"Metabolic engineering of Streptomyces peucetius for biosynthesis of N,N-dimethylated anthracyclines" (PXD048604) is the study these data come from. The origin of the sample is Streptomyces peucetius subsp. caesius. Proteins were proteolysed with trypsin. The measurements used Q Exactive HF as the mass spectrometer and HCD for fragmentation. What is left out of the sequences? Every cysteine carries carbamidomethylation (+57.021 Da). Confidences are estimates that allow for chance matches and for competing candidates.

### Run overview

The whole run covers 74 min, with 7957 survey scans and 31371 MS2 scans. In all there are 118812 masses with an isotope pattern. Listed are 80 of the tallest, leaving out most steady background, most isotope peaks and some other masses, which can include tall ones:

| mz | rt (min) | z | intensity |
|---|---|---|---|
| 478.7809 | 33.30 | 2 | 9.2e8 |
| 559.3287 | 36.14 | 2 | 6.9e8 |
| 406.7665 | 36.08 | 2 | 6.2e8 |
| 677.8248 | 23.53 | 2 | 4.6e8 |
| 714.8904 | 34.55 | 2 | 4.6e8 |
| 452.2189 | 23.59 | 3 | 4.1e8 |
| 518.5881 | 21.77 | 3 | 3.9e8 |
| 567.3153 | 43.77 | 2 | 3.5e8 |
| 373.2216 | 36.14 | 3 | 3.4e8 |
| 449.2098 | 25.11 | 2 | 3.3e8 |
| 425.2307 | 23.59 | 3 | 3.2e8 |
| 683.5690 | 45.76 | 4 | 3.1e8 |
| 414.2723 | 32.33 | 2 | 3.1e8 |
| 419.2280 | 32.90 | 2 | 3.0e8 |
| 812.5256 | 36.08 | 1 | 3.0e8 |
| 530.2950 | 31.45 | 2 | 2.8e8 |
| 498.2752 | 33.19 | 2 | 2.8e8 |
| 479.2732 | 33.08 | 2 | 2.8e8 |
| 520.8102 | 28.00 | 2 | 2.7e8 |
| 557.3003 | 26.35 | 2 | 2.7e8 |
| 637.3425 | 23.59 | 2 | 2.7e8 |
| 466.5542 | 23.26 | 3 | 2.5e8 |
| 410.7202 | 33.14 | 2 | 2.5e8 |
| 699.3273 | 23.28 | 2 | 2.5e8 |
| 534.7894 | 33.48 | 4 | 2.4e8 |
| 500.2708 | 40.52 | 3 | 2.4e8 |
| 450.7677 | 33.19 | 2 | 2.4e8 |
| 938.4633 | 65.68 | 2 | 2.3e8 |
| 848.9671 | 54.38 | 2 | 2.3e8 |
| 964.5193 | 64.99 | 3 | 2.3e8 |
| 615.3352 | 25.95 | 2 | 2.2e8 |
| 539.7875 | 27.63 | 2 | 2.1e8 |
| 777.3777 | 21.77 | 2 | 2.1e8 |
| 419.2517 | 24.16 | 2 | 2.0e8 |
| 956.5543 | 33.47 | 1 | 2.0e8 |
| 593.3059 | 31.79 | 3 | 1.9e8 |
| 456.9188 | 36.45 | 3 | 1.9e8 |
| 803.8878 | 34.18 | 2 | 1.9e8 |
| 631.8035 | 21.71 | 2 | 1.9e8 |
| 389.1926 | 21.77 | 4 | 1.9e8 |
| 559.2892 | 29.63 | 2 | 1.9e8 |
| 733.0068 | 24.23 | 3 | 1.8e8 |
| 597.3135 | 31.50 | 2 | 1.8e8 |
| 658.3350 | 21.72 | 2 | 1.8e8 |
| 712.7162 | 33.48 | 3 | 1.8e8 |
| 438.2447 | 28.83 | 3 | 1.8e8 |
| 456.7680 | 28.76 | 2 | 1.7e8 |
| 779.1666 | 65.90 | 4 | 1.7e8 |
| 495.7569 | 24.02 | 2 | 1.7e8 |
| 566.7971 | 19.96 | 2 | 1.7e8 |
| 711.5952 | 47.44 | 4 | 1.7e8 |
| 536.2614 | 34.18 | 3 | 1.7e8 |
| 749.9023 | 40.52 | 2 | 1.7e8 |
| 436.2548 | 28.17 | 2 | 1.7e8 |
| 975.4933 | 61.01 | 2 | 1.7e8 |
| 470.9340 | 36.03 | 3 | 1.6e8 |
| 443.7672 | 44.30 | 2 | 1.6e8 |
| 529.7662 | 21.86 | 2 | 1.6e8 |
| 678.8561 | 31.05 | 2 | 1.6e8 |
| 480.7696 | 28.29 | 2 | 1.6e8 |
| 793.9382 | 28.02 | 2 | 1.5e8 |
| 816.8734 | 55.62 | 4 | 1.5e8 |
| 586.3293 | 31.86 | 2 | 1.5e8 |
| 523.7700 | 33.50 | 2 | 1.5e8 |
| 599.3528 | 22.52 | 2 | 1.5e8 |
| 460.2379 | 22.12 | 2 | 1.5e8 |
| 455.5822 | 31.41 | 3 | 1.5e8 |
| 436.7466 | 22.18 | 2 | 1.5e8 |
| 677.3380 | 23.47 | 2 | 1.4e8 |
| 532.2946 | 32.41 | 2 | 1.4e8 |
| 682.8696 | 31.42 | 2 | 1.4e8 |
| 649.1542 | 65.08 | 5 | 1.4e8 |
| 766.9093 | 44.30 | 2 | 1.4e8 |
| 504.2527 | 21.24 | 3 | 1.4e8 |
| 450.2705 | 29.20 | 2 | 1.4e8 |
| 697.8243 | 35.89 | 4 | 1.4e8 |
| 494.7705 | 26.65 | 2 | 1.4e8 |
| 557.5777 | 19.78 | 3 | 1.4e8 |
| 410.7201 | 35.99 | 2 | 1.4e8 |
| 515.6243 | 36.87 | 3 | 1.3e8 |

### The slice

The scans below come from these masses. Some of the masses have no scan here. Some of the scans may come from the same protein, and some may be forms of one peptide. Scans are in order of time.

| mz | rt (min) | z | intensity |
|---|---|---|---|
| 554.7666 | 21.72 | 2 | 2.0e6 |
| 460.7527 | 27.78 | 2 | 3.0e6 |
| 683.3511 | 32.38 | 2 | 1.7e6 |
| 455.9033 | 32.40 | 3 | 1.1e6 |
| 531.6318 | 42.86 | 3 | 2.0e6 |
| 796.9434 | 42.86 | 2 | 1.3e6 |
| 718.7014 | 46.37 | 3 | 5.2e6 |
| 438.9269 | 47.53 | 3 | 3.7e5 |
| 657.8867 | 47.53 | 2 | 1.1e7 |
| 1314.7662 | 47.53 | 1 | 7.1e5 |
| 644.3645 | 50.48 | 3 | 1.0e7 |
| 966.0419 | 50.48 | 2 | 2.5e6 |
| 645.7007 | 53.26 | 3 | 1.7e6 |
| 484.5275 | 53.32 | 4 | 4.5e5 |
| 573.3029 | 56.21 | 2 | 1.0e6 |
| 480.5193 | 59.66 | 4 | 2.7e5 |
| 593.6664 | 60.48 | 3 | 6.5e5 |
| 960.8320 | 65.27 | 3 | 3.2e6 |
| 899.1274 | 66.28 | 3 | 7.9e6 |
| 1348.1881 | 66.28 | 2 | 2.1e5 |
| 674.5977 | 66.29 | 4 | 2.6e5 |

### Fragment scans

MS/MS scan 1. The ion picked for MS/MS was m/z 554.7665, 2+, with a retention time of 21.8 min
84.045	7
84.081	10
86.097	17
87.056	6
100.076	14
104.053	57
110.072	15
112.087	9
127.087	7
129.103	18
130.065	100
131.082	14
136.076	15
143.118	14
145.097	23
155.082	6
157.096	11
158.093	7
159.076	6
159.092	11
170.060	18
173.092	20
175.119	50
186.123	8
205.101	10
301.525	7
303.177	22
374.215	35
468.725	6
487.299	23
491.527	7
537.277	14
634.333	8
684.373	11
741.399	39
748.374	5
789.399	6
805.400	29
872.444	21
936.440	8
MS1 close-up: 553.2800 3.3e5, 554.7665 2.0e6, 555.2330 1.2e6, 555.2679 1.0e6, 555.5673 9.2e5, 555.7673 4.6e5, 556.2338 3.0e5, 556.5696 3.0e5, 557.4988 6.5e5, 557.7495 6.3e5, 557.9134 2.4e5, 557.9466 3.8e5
Peak assignments: y1 +R at 175.119 | y2 +Q at 303.177 | y3 +A at 374.215 | y4 +I at 487.299 | y5 +M(+15.99) at 634.333 | y6 +N at 748.374 | y7 +G at 805.400 | y8 +M at 936.440 | y8^2 at 468.725 | b2 +AT at 173.092 | y1-17 at 158.093 | y7-64 at 741.399 | y8-64 at 872.444 | b2-18 at 155.082 | a2 at 145.097 | immonium Q-17 at 84.045 | immonium L/I at 86.097 | immonium N at 87.056 | immonium M at 104.053 | immonium R-17 at 112.087
Candidate peptides:
#1 ATMGNM(+15.99)IAQR 99%

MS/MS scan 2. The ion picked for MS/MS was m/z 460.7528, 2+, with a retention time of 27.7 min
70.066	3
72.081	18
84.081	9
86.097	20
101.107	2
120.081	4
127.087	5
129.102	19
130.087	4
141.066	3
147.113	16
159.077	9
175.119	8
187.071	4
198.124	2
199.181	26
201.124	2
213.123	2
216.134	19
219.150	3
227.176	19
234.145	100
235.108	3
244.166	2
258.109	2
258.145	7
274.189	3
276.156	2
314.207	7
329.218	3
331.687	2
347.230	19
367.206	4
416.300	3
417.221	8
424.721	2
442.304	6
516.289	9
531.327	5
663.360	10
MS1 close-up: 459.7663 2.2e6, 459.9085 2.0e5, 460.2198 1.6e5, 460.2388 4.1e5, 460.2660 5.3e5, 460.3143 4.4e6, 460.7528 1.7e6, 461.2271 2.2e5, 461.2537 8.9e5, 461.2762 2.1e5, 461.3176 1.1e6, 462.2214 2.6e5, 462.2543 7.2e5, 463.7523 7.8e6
Peak assignments: y1 +R at 175.119 | y4 +GNA at 417.221 | y5 +V at 516.289 | y6 +F at 663.360 | b2 +TG at 159.077 | b3 +V at 258.145 | b2-18 at 141.066 | immonium V at 72.081 | immonium F at 120.081
Candidate peptides:
#1 TGVFVGNAR 99%

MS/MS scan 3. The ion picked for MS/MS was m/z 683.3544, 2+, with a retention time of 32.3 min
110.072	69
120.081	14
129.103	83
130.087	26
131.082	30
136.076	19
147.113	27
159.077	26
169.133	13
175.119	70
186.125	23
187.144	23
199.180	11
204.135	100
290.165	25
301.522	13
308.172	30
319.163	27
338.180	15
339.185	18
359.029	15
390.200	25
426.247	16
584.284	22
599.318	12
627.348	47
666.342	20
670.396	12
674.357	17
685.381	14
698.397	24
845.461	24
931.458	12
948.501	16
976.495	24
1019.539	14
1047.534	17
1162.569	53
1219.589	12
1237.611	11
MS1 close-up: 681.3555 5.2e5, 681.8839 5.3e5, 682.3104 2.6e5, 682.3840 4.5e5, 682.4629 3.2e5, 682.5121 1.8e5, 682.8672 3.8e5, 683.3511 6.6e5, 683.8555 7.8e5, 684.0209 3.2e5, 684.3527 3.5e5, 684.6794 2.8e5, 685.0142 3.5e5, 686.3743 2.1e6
Peak assignments: y1 +K at 147.113 | y2 +G at 204.135 | y3 +D at 319.163 | y4 +A at 390.200 | b2 +SA at 159.077 | b6 at 599.318 | b7 +V at 698.397 | b8 +F at 845.461 | b9 +M at 976.495 | b10 +A at 1047.534 | b11 +D at 1162.569 | b12 +G at 1219.589 | y1-18 at 129.103 | y1-17 at 130.087 | y2-18 at 186.125 | a2 at 131.082 | a7 at 670.396 | precursor-18^2 at 674.357 | immonium F at 120.081
Candidate peptides:
#1 SAANRVVFMADGK 99%

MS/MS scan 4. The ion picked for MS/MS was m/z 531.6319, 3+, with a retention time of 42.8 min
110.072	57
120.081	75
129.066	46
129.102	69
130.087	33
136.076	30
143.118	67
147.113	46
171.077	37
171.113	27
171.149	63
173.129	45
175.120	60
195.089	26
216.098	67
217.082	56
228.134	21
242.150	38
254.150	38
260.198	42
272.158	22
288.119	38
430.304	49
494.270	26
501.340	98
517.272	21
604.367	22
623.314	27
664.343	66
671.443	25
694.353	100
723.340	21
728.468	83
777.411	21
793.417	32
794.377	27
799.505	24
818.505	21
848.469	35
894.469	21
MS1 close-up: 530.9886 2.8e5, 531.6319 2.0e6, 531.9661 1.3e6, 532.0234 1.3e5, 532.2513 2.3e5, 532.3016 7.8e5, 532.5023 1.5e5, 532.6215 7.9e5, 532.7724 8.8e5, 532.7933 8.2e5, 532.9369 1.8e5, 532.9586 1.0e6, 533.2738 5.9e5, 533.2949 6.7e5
Peak assignments: y1 +K at 147.113 | y2 +I at 260.198 | y4 +GL at 430.304 | y5 +A at 501.340 | y7 +GI at 671.443 | y8 +G at 728.468 | y9 +A at 799.505 | b2 +TN at 216.098 | b7 at 723.340 | b8 +A at 794.377 | y1-18 at 129.102 | y1-17 at 130.087 | int(GGI) at 228.134 | int(GIA) at 242.150 | immonium H at 110.072
Candidate peptides:
#1 TNIGHAEAAGGIAGLIK 85%
#2 TNIGHAEAAGGLAGLIK 15%
Mass alone cannot separate the I and L versions.

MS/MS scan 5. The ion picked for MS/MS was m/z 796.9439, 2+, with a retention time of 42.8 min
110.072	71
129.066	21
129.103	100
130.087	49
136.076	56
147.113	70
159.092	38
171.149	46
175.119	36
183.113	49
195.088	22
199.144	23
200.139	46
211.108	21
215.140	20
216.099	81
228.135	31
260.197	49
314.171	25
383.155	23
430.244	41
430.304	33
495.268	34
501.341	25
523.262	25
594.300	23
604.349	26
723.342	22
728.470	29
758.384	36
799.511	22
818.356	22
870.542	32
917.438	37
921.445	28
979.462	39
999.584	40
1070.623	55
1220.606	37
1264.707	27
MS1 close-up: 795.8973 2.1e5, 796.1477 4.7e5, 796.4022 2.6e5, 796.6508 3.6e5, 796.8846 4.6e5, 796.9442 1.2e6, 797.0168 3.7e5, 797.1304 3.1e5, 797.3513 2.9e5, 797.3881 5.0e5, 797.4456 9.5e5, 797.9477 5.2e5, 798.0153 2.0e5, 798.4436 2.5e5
Same neutral mass as scan 4, at another charge and at about the same time. The peaks in common include that scan's b2, b7, y1, y2, y4, y5, y8 and y9.
Peak assignments: y1 +K at 147.113 | y2 +I at 260.197 | y4 +GL at 430.304 | y5 +A at 501.341 | y8 +GGI at 728.470 | y9 +A at 799.511 | y10 +A at 870.542 | y11 +E at 999.584 | y12 +A at 1070.623 | y13^2 +H at 604.349 | y14 +G at 1264.707 | b2 +TN at 216.099 | b5 +IGH at 523.262 | b6 +A at 594.300 | b7 +E at 723.342 | b11 at 979.462 | b14 +IAG at 1220.606 | y1-18 at 129.103 | y1-17 at 130.087 | a5 at 495.268 | int(AG) at 129.066 | int(GH) at 195.088 | int(NI-28) at 200.139 | int(NI) at 228.135 | immonium H at 110.072
Candidate peptides:
#1 TNIGHAEAAGGIAGLIK 85%
#2 TNIGHAEAAGGLAGLIK 15%
Mass alone cannot separate the I and L versions.

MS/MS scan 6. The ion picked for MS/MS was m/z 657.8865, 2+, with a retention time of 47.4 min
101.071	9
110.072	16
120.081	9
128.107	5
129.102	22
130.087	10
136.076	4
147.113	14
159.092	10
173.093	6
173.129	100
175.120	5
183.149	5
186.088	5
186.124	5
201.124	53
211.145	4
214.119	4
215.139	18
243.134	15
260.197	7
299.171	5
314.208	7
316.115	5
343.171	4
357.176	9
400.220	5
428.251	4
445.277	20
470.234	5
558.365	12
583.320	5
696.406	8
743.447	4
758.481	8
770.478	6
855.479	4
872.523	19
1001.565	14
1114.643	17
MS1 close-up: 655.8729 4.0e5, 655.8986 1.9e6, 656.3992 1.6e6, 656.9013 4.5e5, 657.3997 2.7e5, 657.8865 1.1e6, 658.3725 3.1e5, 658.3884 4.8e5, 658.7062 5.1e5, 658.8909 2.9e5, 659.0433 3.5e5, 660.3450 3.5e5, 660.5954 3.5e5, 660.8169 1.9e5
Peak assignments: y1 +K at 147.113 | y2 +I at 260.197 | y4 +GQ at 445.277 | y5 +L at 558.365 | y7 +VT at 758.481 | y8 +N at 872.523 | y9 +E at 1001.565 | y10 +L at 1114.643 | b2 +TV at 201.124 | b3 +L at 314.208 | y1-18 at 129.102 | y1-17 at 130.087 | y4-17 at 428.251 | a2 at 173.129 | int(GQ) at 186.088 | int(NV-28) at 186.124 | int(NV) at 214.119 | int(TL) at 215.139 | int(LE) at 243.134 | int(LGQ) at 299.171 | int(LEN) at 357.176 | int(TLGQ) at 400.220 | immonium Q at 101.071
Candidate peptides:
#1 TVLENVTLGQIK 99%

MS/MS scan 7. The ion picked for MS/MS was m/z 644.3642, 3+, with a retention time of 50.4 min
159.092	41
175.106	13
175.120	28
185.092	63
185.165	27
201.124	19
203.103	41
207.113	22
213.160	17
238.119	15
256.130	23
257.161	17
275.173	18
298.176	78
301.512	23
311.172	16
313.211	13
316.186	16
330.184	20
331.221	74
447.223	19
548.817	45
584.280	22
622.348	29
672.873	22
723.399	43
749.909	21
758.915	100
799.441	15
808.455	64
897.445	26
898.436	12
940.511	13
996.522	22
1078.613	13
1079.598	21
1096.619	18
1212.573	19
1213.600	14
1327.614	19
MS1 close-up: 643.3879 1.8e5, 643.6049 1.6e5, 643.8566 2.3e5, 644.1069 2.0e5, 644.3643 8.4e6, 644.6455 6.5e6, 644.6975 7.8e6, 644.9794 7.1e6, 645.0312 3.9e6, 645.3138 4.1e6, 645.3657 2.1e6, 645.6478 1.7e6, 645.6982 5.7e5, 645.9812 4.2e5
Peak assignments: y1 +R at 175.120 | y2 +R at 331.221 | y11 at 1096.619 | y11^2 at 548.817 | y12^2 +F at 622.348 | y13^2 +T at 672.873 | y14^2 +T at 723.399 | y15^2 +A at 758.915 | y16^2 +V at 808.455 | b2 +TT at 203.103 | b3 +I at 316.186 | y2-18 at 313.211 | y11-18 at 1078.613 | y11-17 at 1079.598 | y15-18^2 at 749.909 | y16-18^2 at 799.441 | b2-18 at 185.092 | b3-18 at 298.176 | a2 at 175.106 | int(IV-28) at 185.165 | int(IV) at 213.160 | int(PGGV) at 311.172 | int(TTFP) at 447.223
Candidate peptides:
#1 TTIVATTFPGGVVLAGDRR 99%

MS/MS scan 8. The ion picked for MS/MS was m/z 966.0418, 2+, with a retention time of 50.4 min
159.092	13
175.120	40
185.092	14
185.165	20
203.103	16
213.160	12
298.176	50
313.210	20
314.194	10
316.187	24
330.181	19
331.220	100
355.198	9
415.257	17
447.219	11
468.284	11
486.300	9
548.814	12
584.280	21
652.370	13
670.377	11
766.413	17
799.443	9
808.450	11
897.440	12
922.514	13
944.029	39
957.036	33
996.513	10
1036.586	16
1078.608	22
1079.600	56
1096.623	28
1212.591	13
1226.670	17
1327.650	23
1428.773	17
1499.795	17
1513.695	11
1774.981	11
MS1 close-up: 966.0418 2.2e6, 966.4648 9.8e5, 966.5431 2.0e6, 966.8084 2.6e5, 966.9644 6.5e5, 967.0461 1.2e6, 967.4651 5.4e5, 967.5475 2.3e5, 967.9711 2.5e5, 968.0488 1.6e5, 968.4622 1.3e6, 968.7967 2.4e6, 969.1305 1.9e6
The same neutral mass as scan 7, at another charge and at about the same time. Recurring here: scan 7's b2, b3, y1, y2, y11, y11^2 and y16^2.
Peak assignments: y1 +R at 175.120 | y2 +R at 331.220 | y11 at 1096.623 | y11^2 at 548.814 | y16^2 at 808.450 | b2 +TT at 203.103 | b3 +I at 316.187 | b4 +V at 415.257 | y2-18 at 313.210 | y2-17 at 314.194 | y11-18 at 1078.608 | y11-17 at 1079.600 | y14-17 at 1428.773 | y15-17 at 1499.795 | y16-18^2 at 799.443 | b2-18 at 185.092 | b3-18 at 298.176 | b5-18 at 468.284 | b7-18 at 670.377 | b13-18 at 1226.670 | precursor-18^2 at 957.036 | int(IV-28) at 185.165 | int(IV) at 213.160
Candidate peptides:
#1 TTIVATTFPGGVVLAGDRR 90%

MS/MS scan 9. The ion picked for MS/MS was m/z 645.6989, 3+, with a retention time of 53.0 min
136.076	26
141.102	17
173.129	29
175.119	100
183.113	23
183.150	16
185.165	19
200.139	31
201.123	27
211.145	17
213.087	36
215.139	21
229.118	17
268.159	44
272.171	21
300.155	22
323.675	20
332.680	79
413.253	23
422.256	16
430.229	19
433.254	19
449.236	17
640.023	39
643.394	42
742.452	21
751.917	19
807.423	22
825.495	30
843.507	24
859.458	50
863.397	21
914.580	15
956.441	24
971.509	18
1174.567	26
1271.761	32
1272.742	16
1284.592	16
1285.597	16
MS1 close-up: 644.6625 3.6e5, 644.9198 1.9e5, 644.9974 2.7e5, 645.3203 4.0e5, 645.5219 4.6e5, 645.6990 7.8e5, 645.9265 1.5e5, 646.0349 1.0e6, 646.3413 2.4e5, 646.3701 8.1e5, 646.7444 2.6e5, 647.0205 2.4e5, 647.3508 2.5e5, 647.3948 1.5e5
Peak assignments: y1 +R at 175.119 | y4^2 +GFR at 268.159 | y5^2 +E at 332.680 | y13^2 at 751.917 | b3 +RIY at 433.254 | b5 +PI at 643.394 | b6 +V at 742.452 | b7 +T at 843.507 | b7^2 at 422.256 | y5-18^2 at 323.675 | y7-17 at 863.397 | b7-18 at 825.495 | b7-18^2 at 413.253 | precursor-17^3 at 640.023 | int(VT-28) at 173.129 | int(VT-18) at 183.113 | int(PI-28) at 183.150 | int(VT) at 201.123 | int(PI) at 211.145 | int(IT) at 215.139 | immonium Y at 136.076
Candidate peptides:
#1 RIYPIVTVITDEGFRR 85%

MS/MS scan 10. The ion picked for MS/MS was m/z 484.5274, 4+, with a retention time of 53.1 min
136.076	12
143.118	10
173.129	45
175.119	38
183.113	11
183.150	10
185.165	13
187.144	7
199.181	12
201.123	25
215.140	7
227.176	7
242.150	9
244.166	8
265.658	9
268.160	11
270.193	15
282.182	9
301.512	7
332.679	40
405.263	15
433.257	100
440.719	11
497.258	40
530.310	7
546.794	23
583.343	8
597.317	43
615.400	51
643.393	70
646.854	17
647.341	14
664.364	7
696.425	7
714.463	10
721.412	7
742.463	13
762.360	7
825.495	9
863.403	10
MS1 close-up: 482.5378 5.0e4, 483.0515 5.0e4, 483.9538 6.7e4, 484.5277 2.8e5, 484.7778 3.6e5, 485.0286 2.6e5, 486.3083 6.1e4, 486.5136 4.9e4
Same neutral mass as scan 9, at another charge and at about the same time. Recurring here: that scan's b3, b5, b6, y1, y4^2 and y5^2.
Peak assignments: y1 +R at 175.119 | y4^2 +GFR at 268.160 | y5^2 +E at 332.679 | y7^2 +TD at 440.719 | y8^2 +I at 497.258 | y9^2 +V at 546.794 | y10^2 +T at 597.317 | y11^2 +V at 646.854 | b2 +RI at 270.193 | b3 +Y at 433.257 | b4 +P at 530.310 | b4^2 at 265.658 | b5 +I at 643.393 | b6 +V at 742.463 | y6-17 at 762.360 | y7-17 at 863.403 | b7-18 at 825.495 | a3 at 405.263 | a5 at 615.400 | a6 at 714.463 | int(VT-28) at 173.129 | int(VT-18) at 183.113 | int(IT-28) at 187.144 | int(VT) at 201.123 | int(IT) at 215.140 | immonium Y at 136.076
Candidate peptides:
#1 RIYPIVTVITDEGFRR 98%

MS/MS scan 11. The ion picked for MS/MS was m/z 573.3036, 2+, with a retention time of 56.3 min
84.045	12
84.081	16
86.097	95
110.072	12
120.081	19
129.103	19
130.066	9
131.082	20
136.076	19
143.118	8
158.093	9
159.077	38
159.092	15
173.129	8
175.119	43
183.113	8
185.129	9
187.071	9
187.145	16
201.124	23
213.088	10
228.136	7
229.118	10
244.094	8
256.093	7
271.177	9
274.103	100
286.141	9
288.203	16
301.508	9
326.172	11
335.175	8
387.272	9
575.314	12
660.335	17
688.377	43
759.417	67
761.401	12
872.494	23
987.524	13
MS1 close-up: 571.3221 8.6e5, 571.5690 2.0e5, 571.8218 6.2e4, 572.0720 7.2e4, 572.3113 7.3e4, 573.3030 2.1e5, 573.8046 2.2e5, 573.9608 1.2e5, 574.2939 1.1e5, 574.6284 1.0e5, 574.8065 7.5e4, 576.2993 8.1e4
Peak assignments: y1 +R at 175.119 | y2 +L at 288.203 | y3 +V at 387.272 | y5 +DW at 688.377 | y6 +A at 759.417 | y7 +L at 872.494 | y8 +D at 987.524 | b2 +TG at 159.077 | b3 +D at 274.103 | y1-17 at 158.093 | y2-17 at 271.177 | b3-18 at 256.093 | a2 at 131.082 | int(LA) at 185.129 | int(AD) at 187.071 | int(DL-28) at 201.124 | int(DL) at 229.118 | int(GDL) at 286.141 | immonium L/I at 86.097 | immonium W at 159.092
Candidate peptides:
#1 TGDLADWVLR 99%

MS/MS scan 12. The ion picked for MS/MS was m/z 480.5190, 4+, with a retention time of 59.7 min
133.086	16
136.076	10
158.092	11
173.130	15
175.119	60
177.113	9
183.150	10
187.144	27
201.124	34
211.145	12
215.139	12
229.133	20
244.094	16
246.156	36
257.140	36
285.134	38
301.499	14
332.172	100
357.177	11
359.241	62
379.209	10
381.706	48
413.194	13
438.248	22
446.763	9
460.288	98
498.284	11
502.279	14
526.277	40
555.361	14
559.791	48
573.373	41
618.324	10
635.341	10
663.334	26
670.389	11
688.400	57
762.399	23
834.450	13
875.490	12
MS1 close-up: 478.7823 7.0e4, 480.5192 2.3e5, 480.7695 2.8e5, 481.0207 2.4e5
Peak assignments: y1 +R at 175.119 | y2 +A at 246.156 | y3 +I at 359.241 | y4 +T at 460.288 | y5 +L at 573.373 | y6 +D at 688.400 | b2 +HF at 285.134 | b4 +GA at 413.194 | b5 +L at 526.277 | b6 +H at 663.334 | b6^2 at 332.172 | b7 +V at 762.399 | b7^2 at 381.706 | b8 +L at 875.490 | b8^2 at 438.248 | b9^2 +Q at 502.279 | b10^2 +D at 559.791 | y1-17 at 158.092 | y2-17 at 229.133 | y5-18 at 555.361 | y6-18 at 670.389 | a2 at 257.140 | a5 at 498.284 | a6 at 635.341 | int(LT-28) at 187.144 | int(LT) at 215.139 | int(QD) at 244.094 | int(LQD) at 357.177 | int(GALH) at 379.209
Candidate peptides:
#1 HFGALHVLQDIDLTIAR 99%

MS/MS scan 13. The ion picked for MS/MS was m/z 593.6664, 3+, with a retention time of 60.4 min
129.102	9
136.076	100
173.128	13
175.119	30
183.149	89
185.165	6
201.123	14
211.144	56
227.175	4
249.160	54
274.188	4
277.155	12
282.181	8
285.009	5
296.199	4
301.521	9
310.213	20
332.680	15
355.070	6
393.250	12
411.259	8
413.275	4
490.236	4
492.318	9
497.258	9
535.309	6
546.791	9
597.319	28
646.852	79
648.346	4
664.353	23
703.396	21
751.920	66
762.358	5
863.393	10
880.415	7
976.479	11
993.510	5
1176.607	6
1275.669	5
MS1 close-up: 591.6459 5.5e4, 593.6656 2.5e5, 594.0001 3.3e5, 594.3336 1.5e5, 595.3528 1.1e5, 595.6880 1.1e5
Against scan 9, the neutral mass is about 156.10 Da lighter. Recurring here: that scan's y1, y5^2 and y13^2. Moved by the same mass: that scan's b3 to 277.155 (b2 here).
Peak assignments: y1 +R at 175.119 | y4 +GFR at 535.309 | y5 +E at 664.353 | y5^2 at 332.680 | y8 +ITD at 993.510 | y8^2 at 497.258 | y9^2 +V at 546.791 | y10^2 +T at 597.319 | y11^2 +V at 646.852 | y12^2 +I at 703.396 | y13^2 +P at 751.920 | b2 +IY at 277.155 | y6-17 at 762.358 | y7-17 at 863.393 | y8-17 at 976.479 | y10-17 at 1176.607 | y11-17 at 1275.669 | a2 at 249.160 | int(VT-28) at 173.128 | int(PI-28) at 183.149 | int(VT) at 201.123 | int(PI) at 211.144 | int(PIV) at 310.213 | int(PIVT) at 411.259 | int(IVTV) at 413.275 | immonium Y at 136.076
Candidate peptides:
#1 IYPIVTVITDEGFRR 99%

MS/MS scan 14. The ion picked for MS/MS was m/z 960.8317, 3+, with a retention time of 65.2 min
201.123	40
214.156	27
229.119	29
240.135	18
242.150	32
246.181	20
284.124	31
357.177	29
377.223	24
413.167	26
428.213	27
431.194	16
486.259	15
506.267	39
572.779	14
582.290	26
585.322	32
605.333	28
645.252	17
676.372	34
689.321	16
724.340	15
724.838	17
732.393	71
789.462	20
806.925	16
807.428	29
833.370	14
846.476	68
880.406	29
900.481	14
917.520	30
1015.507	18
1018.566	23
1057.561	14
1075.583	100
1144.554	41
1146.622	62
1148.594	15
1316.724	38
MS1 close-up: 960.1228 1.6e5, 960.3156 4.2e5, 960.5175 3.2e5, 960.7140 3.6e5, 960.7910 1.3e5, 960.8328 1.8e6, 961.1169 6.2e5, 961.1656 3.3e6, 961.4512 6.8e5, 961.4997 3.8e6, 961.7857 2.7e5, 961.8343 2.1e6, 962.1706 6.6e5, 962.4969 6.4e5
Peak assignments: y2 +VK at 246.181 | y3 +M at 377.223 | y4 +E at 506.267 | y5 +V at 605.333 | y6 +A at 676.372 | y7 +L at 789.462 | y8 +G at 846.476 | y9 +A at 917.520 | y10 +T at 1018.566 | y11 +G at 1075.583 | y12 +A at 1146.622 | y14 +GI at 1316.724 | y23^2 at 1148.594 | b2 +DI at 229.119 | b4 +EK at 486.259 | b5 +V at 585.322 | b6 +F at 732.393 | b8 +PA at 900.481 | b9 +D at 1015.507 | b10 +E at 1144.554 | b10^2 at 572.779 | y11-18 at 1057.561 | b12-17^2 at 689.321 | b13-18^2 at 724.340 | b13-17^2 at 724.838 | a2 at 201.123 | int(GIA) at 242.150 | int(PAD) at 284.124 | int(PADE) at 413.167 | int(FPAD) at 431.194
Candidate peptides:
#1 DIEKVFPADEYSAVGIAGTAGLAVEMVK 99%

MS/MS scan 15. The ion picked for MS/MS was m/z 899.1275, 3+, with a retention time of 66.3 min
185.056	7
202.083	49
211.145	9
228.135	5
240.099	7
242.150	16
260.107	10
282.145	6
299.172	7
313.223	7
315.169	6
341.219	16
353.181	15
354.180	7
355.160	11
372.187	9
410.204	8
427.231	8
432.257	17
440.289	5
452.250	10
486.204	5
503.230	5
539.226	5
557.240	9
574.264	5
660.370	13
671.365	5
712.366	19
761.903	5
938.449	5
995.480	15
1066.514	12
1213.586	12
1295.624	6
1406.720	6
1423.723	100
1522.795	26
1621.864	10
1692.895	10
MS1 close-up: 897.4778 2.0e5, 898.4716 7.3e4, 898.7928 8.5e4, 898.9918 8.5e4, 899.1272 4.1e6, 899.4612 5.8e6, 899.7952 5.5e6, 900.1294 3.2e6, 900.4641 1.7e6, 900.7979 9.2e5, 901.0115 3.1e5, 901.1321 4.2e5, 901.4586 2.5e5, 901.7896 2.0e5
Peak assignments: y3 +REK at 432.257 | y5 +ID at 660.370 | y7 +YD at 938.449 | y8 +G at 995.480 | y9 +A at 1066.514 | y10 +F at 1213.586 | y12 +PL at 1423.723 | y12^2 at 712.366 | y13 +V at 1522.795 | y13^2 at 761.903 | y14 +V at 1621.864 | y15 +A at 1692.895 | b2 +SN at 202.083 | b3 +L at 315.169 | b4 +G at 372.187 | b5 +M at 503.230 | b6 +A at 574.264 | b2-17 at 185.056 | b4-18 at 354.180 | b4-17 at 355.160 | b5-17 at 486.204 | b6-17 at 557.240 | int(PL) at 211.145 | int(NL) at 228.135 | int(GLA) at 242.150 | int(MQ) at 260.107 | int(QGL) at 299.172 | int(GLAV) at 341.219
Candidate peptides:
#1 SNLGMAMQGLAVVPLFAGYDIDREK 99%

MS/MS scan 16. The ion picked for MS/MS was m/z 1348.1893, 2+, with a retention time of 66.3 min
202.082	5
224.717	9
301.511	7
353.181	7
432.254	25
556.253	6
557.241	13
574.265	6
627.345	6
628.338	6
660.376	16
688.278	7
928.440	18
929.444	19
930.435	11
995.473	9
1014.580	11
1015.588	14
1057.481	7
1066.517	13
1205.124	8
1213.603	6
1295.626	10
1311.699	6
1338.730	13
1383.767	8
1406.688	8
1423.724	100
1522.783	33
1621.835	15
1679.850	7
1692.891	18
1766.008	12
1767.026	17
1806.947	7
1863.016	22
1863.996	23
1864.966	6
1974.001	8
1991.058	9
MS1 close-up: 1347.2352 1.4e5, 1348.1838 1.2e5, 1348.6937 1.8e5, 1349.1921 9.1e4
Same neutral mass as scan 15, at another charge and at about the same time. Recurring here: that scan's y5, y8, y9, y10, y12, y13, y14 and y15.
Peak assignments: y3 +REK at 432.254 | y5 +ID at 660.376 | y8 +GYD at 995.473 | y9 +A at 1066.517 | y10 +F at 1213.603 | y12 +PL at 1423.724 | y13 +V at 1522.783 | y14 +V at 1621.835 | y15 +A at 1692.891 | y17 +GL at 1863.016 | y18 +Q at 1991.058 | b2 +SN at 202.082 | b6 at 574.265 | y12-17 at 1406.688 | y18-17 at 1974.001 | b6-18 at 556.253 | b6-17 at 557.241 | b7-17 at 688.278 | b11-17 at 1057.481
Candidate peptides:
#1 SNLGMAMQGLAVVPLFAGYDIDREK 99%

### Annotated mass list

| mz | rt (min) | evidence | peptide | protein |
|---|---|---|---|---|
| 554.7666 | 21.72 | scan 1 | ATMGNM(+15.99)IAQR | prcB |
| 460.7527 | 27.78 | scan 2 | TGVFVGNAR | Phosphopantetheine-binding protein (A0ABY6IK46) |
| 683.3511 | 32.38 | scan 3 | SAANRVVFMADGK | Amino acid ABC transporter ATP-binding protein (A0ABY6IF47) |
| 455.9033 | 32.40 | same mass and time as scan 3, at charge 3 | SAANRVVFMADGK | Amino acid ABC transporter ATP-binding protein (A0ABY6IF47) |
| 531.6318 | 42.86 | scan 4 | TNIGHAEAAGGIAGLIK | Phosphopantetheine-binding protein (A0ABY6IK46) |
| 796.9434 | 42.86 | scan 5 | TNIGHAEAAGGIAGLIK | Phosphopantetheine-binding protein (A0ABY6IK46) |
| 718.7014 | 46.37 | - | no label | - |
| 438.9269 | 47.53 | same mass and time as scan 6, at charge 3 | TVLENVTLGQIK | Amino acid ABC transporter ATP-binding protein (A0ABY6IF47) |
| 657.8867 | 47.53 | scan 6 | TVLENVTLGQIK | Amino acid ABC transporter ATP-binding protein (A0ABY6IF47) |
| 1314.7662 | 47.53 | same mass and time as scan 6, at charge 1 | TVLENVTLGQIK | Amino acid ABC transporter ATP-binding protein (A0ABY6IF47) |
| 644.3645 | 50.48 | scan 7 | TTIVATTFPGGVVLAGDRR | prcB |
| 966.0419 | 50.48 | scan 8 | TTIVATTFPGGVVLAGDRR | prcB |
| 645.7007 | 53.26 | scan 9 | RIYPIVTVITDEGFRR | prcB |
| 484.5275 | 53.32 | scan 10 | RIYPIVTVITDEGFRR | prcB |
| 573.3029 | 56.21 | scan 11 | TGDLADWVLR | Phosphopantetheine-binding protein (A0ABY6IK46) |
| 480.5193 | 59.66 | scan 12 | HFGALHVLQDIDLTIAR | Amino acid ABC transporter ATP-binding protein (A0ABY6IF47) |
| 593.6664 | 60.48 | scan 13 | IYPIVTVITDEGFRR | prcB |
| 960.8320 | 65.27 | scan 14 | DIEKVFPADEYSAVGIAGTAGLAVEMVK | prcB |
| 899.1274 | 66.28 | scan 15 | SNLGMAMQGLAVVPLFAGYDIDREK | prcB |
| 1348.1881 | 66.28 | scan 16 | SNLGMAMQGLAVVPLFAGYDIDREK | prcB |
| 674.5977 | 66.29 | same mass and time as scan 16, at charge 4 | SNLGMAMQGLAVVPLFAGYDIDREK | prcB |

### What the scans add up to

- Scans 1, 7, 8, 9, 10, 13, 14, 15 and 16: 6 peptides of Proteasome subunit beta (prcB, A0ABY6I5F2). These scans cover residues 54-110, 142-166 and 237-252 of its 281 residues.
- Scans 2, 4, 5 and 11: 3 peptides of Phosphopantetheine-binding protein (OGH68_34515, A0ABY6IK46). These scans cover residues 123-131, 351-367 and 580-589 of its 653 residues.
- Scans 3, 6 and 12: 3 peptides of Amino acid ABC transporter ATP-binding protein (OGH68_27330, A0ABY6IF47). These scans cover residues 28-44, 111-122 and 219-231 of its 260 residues.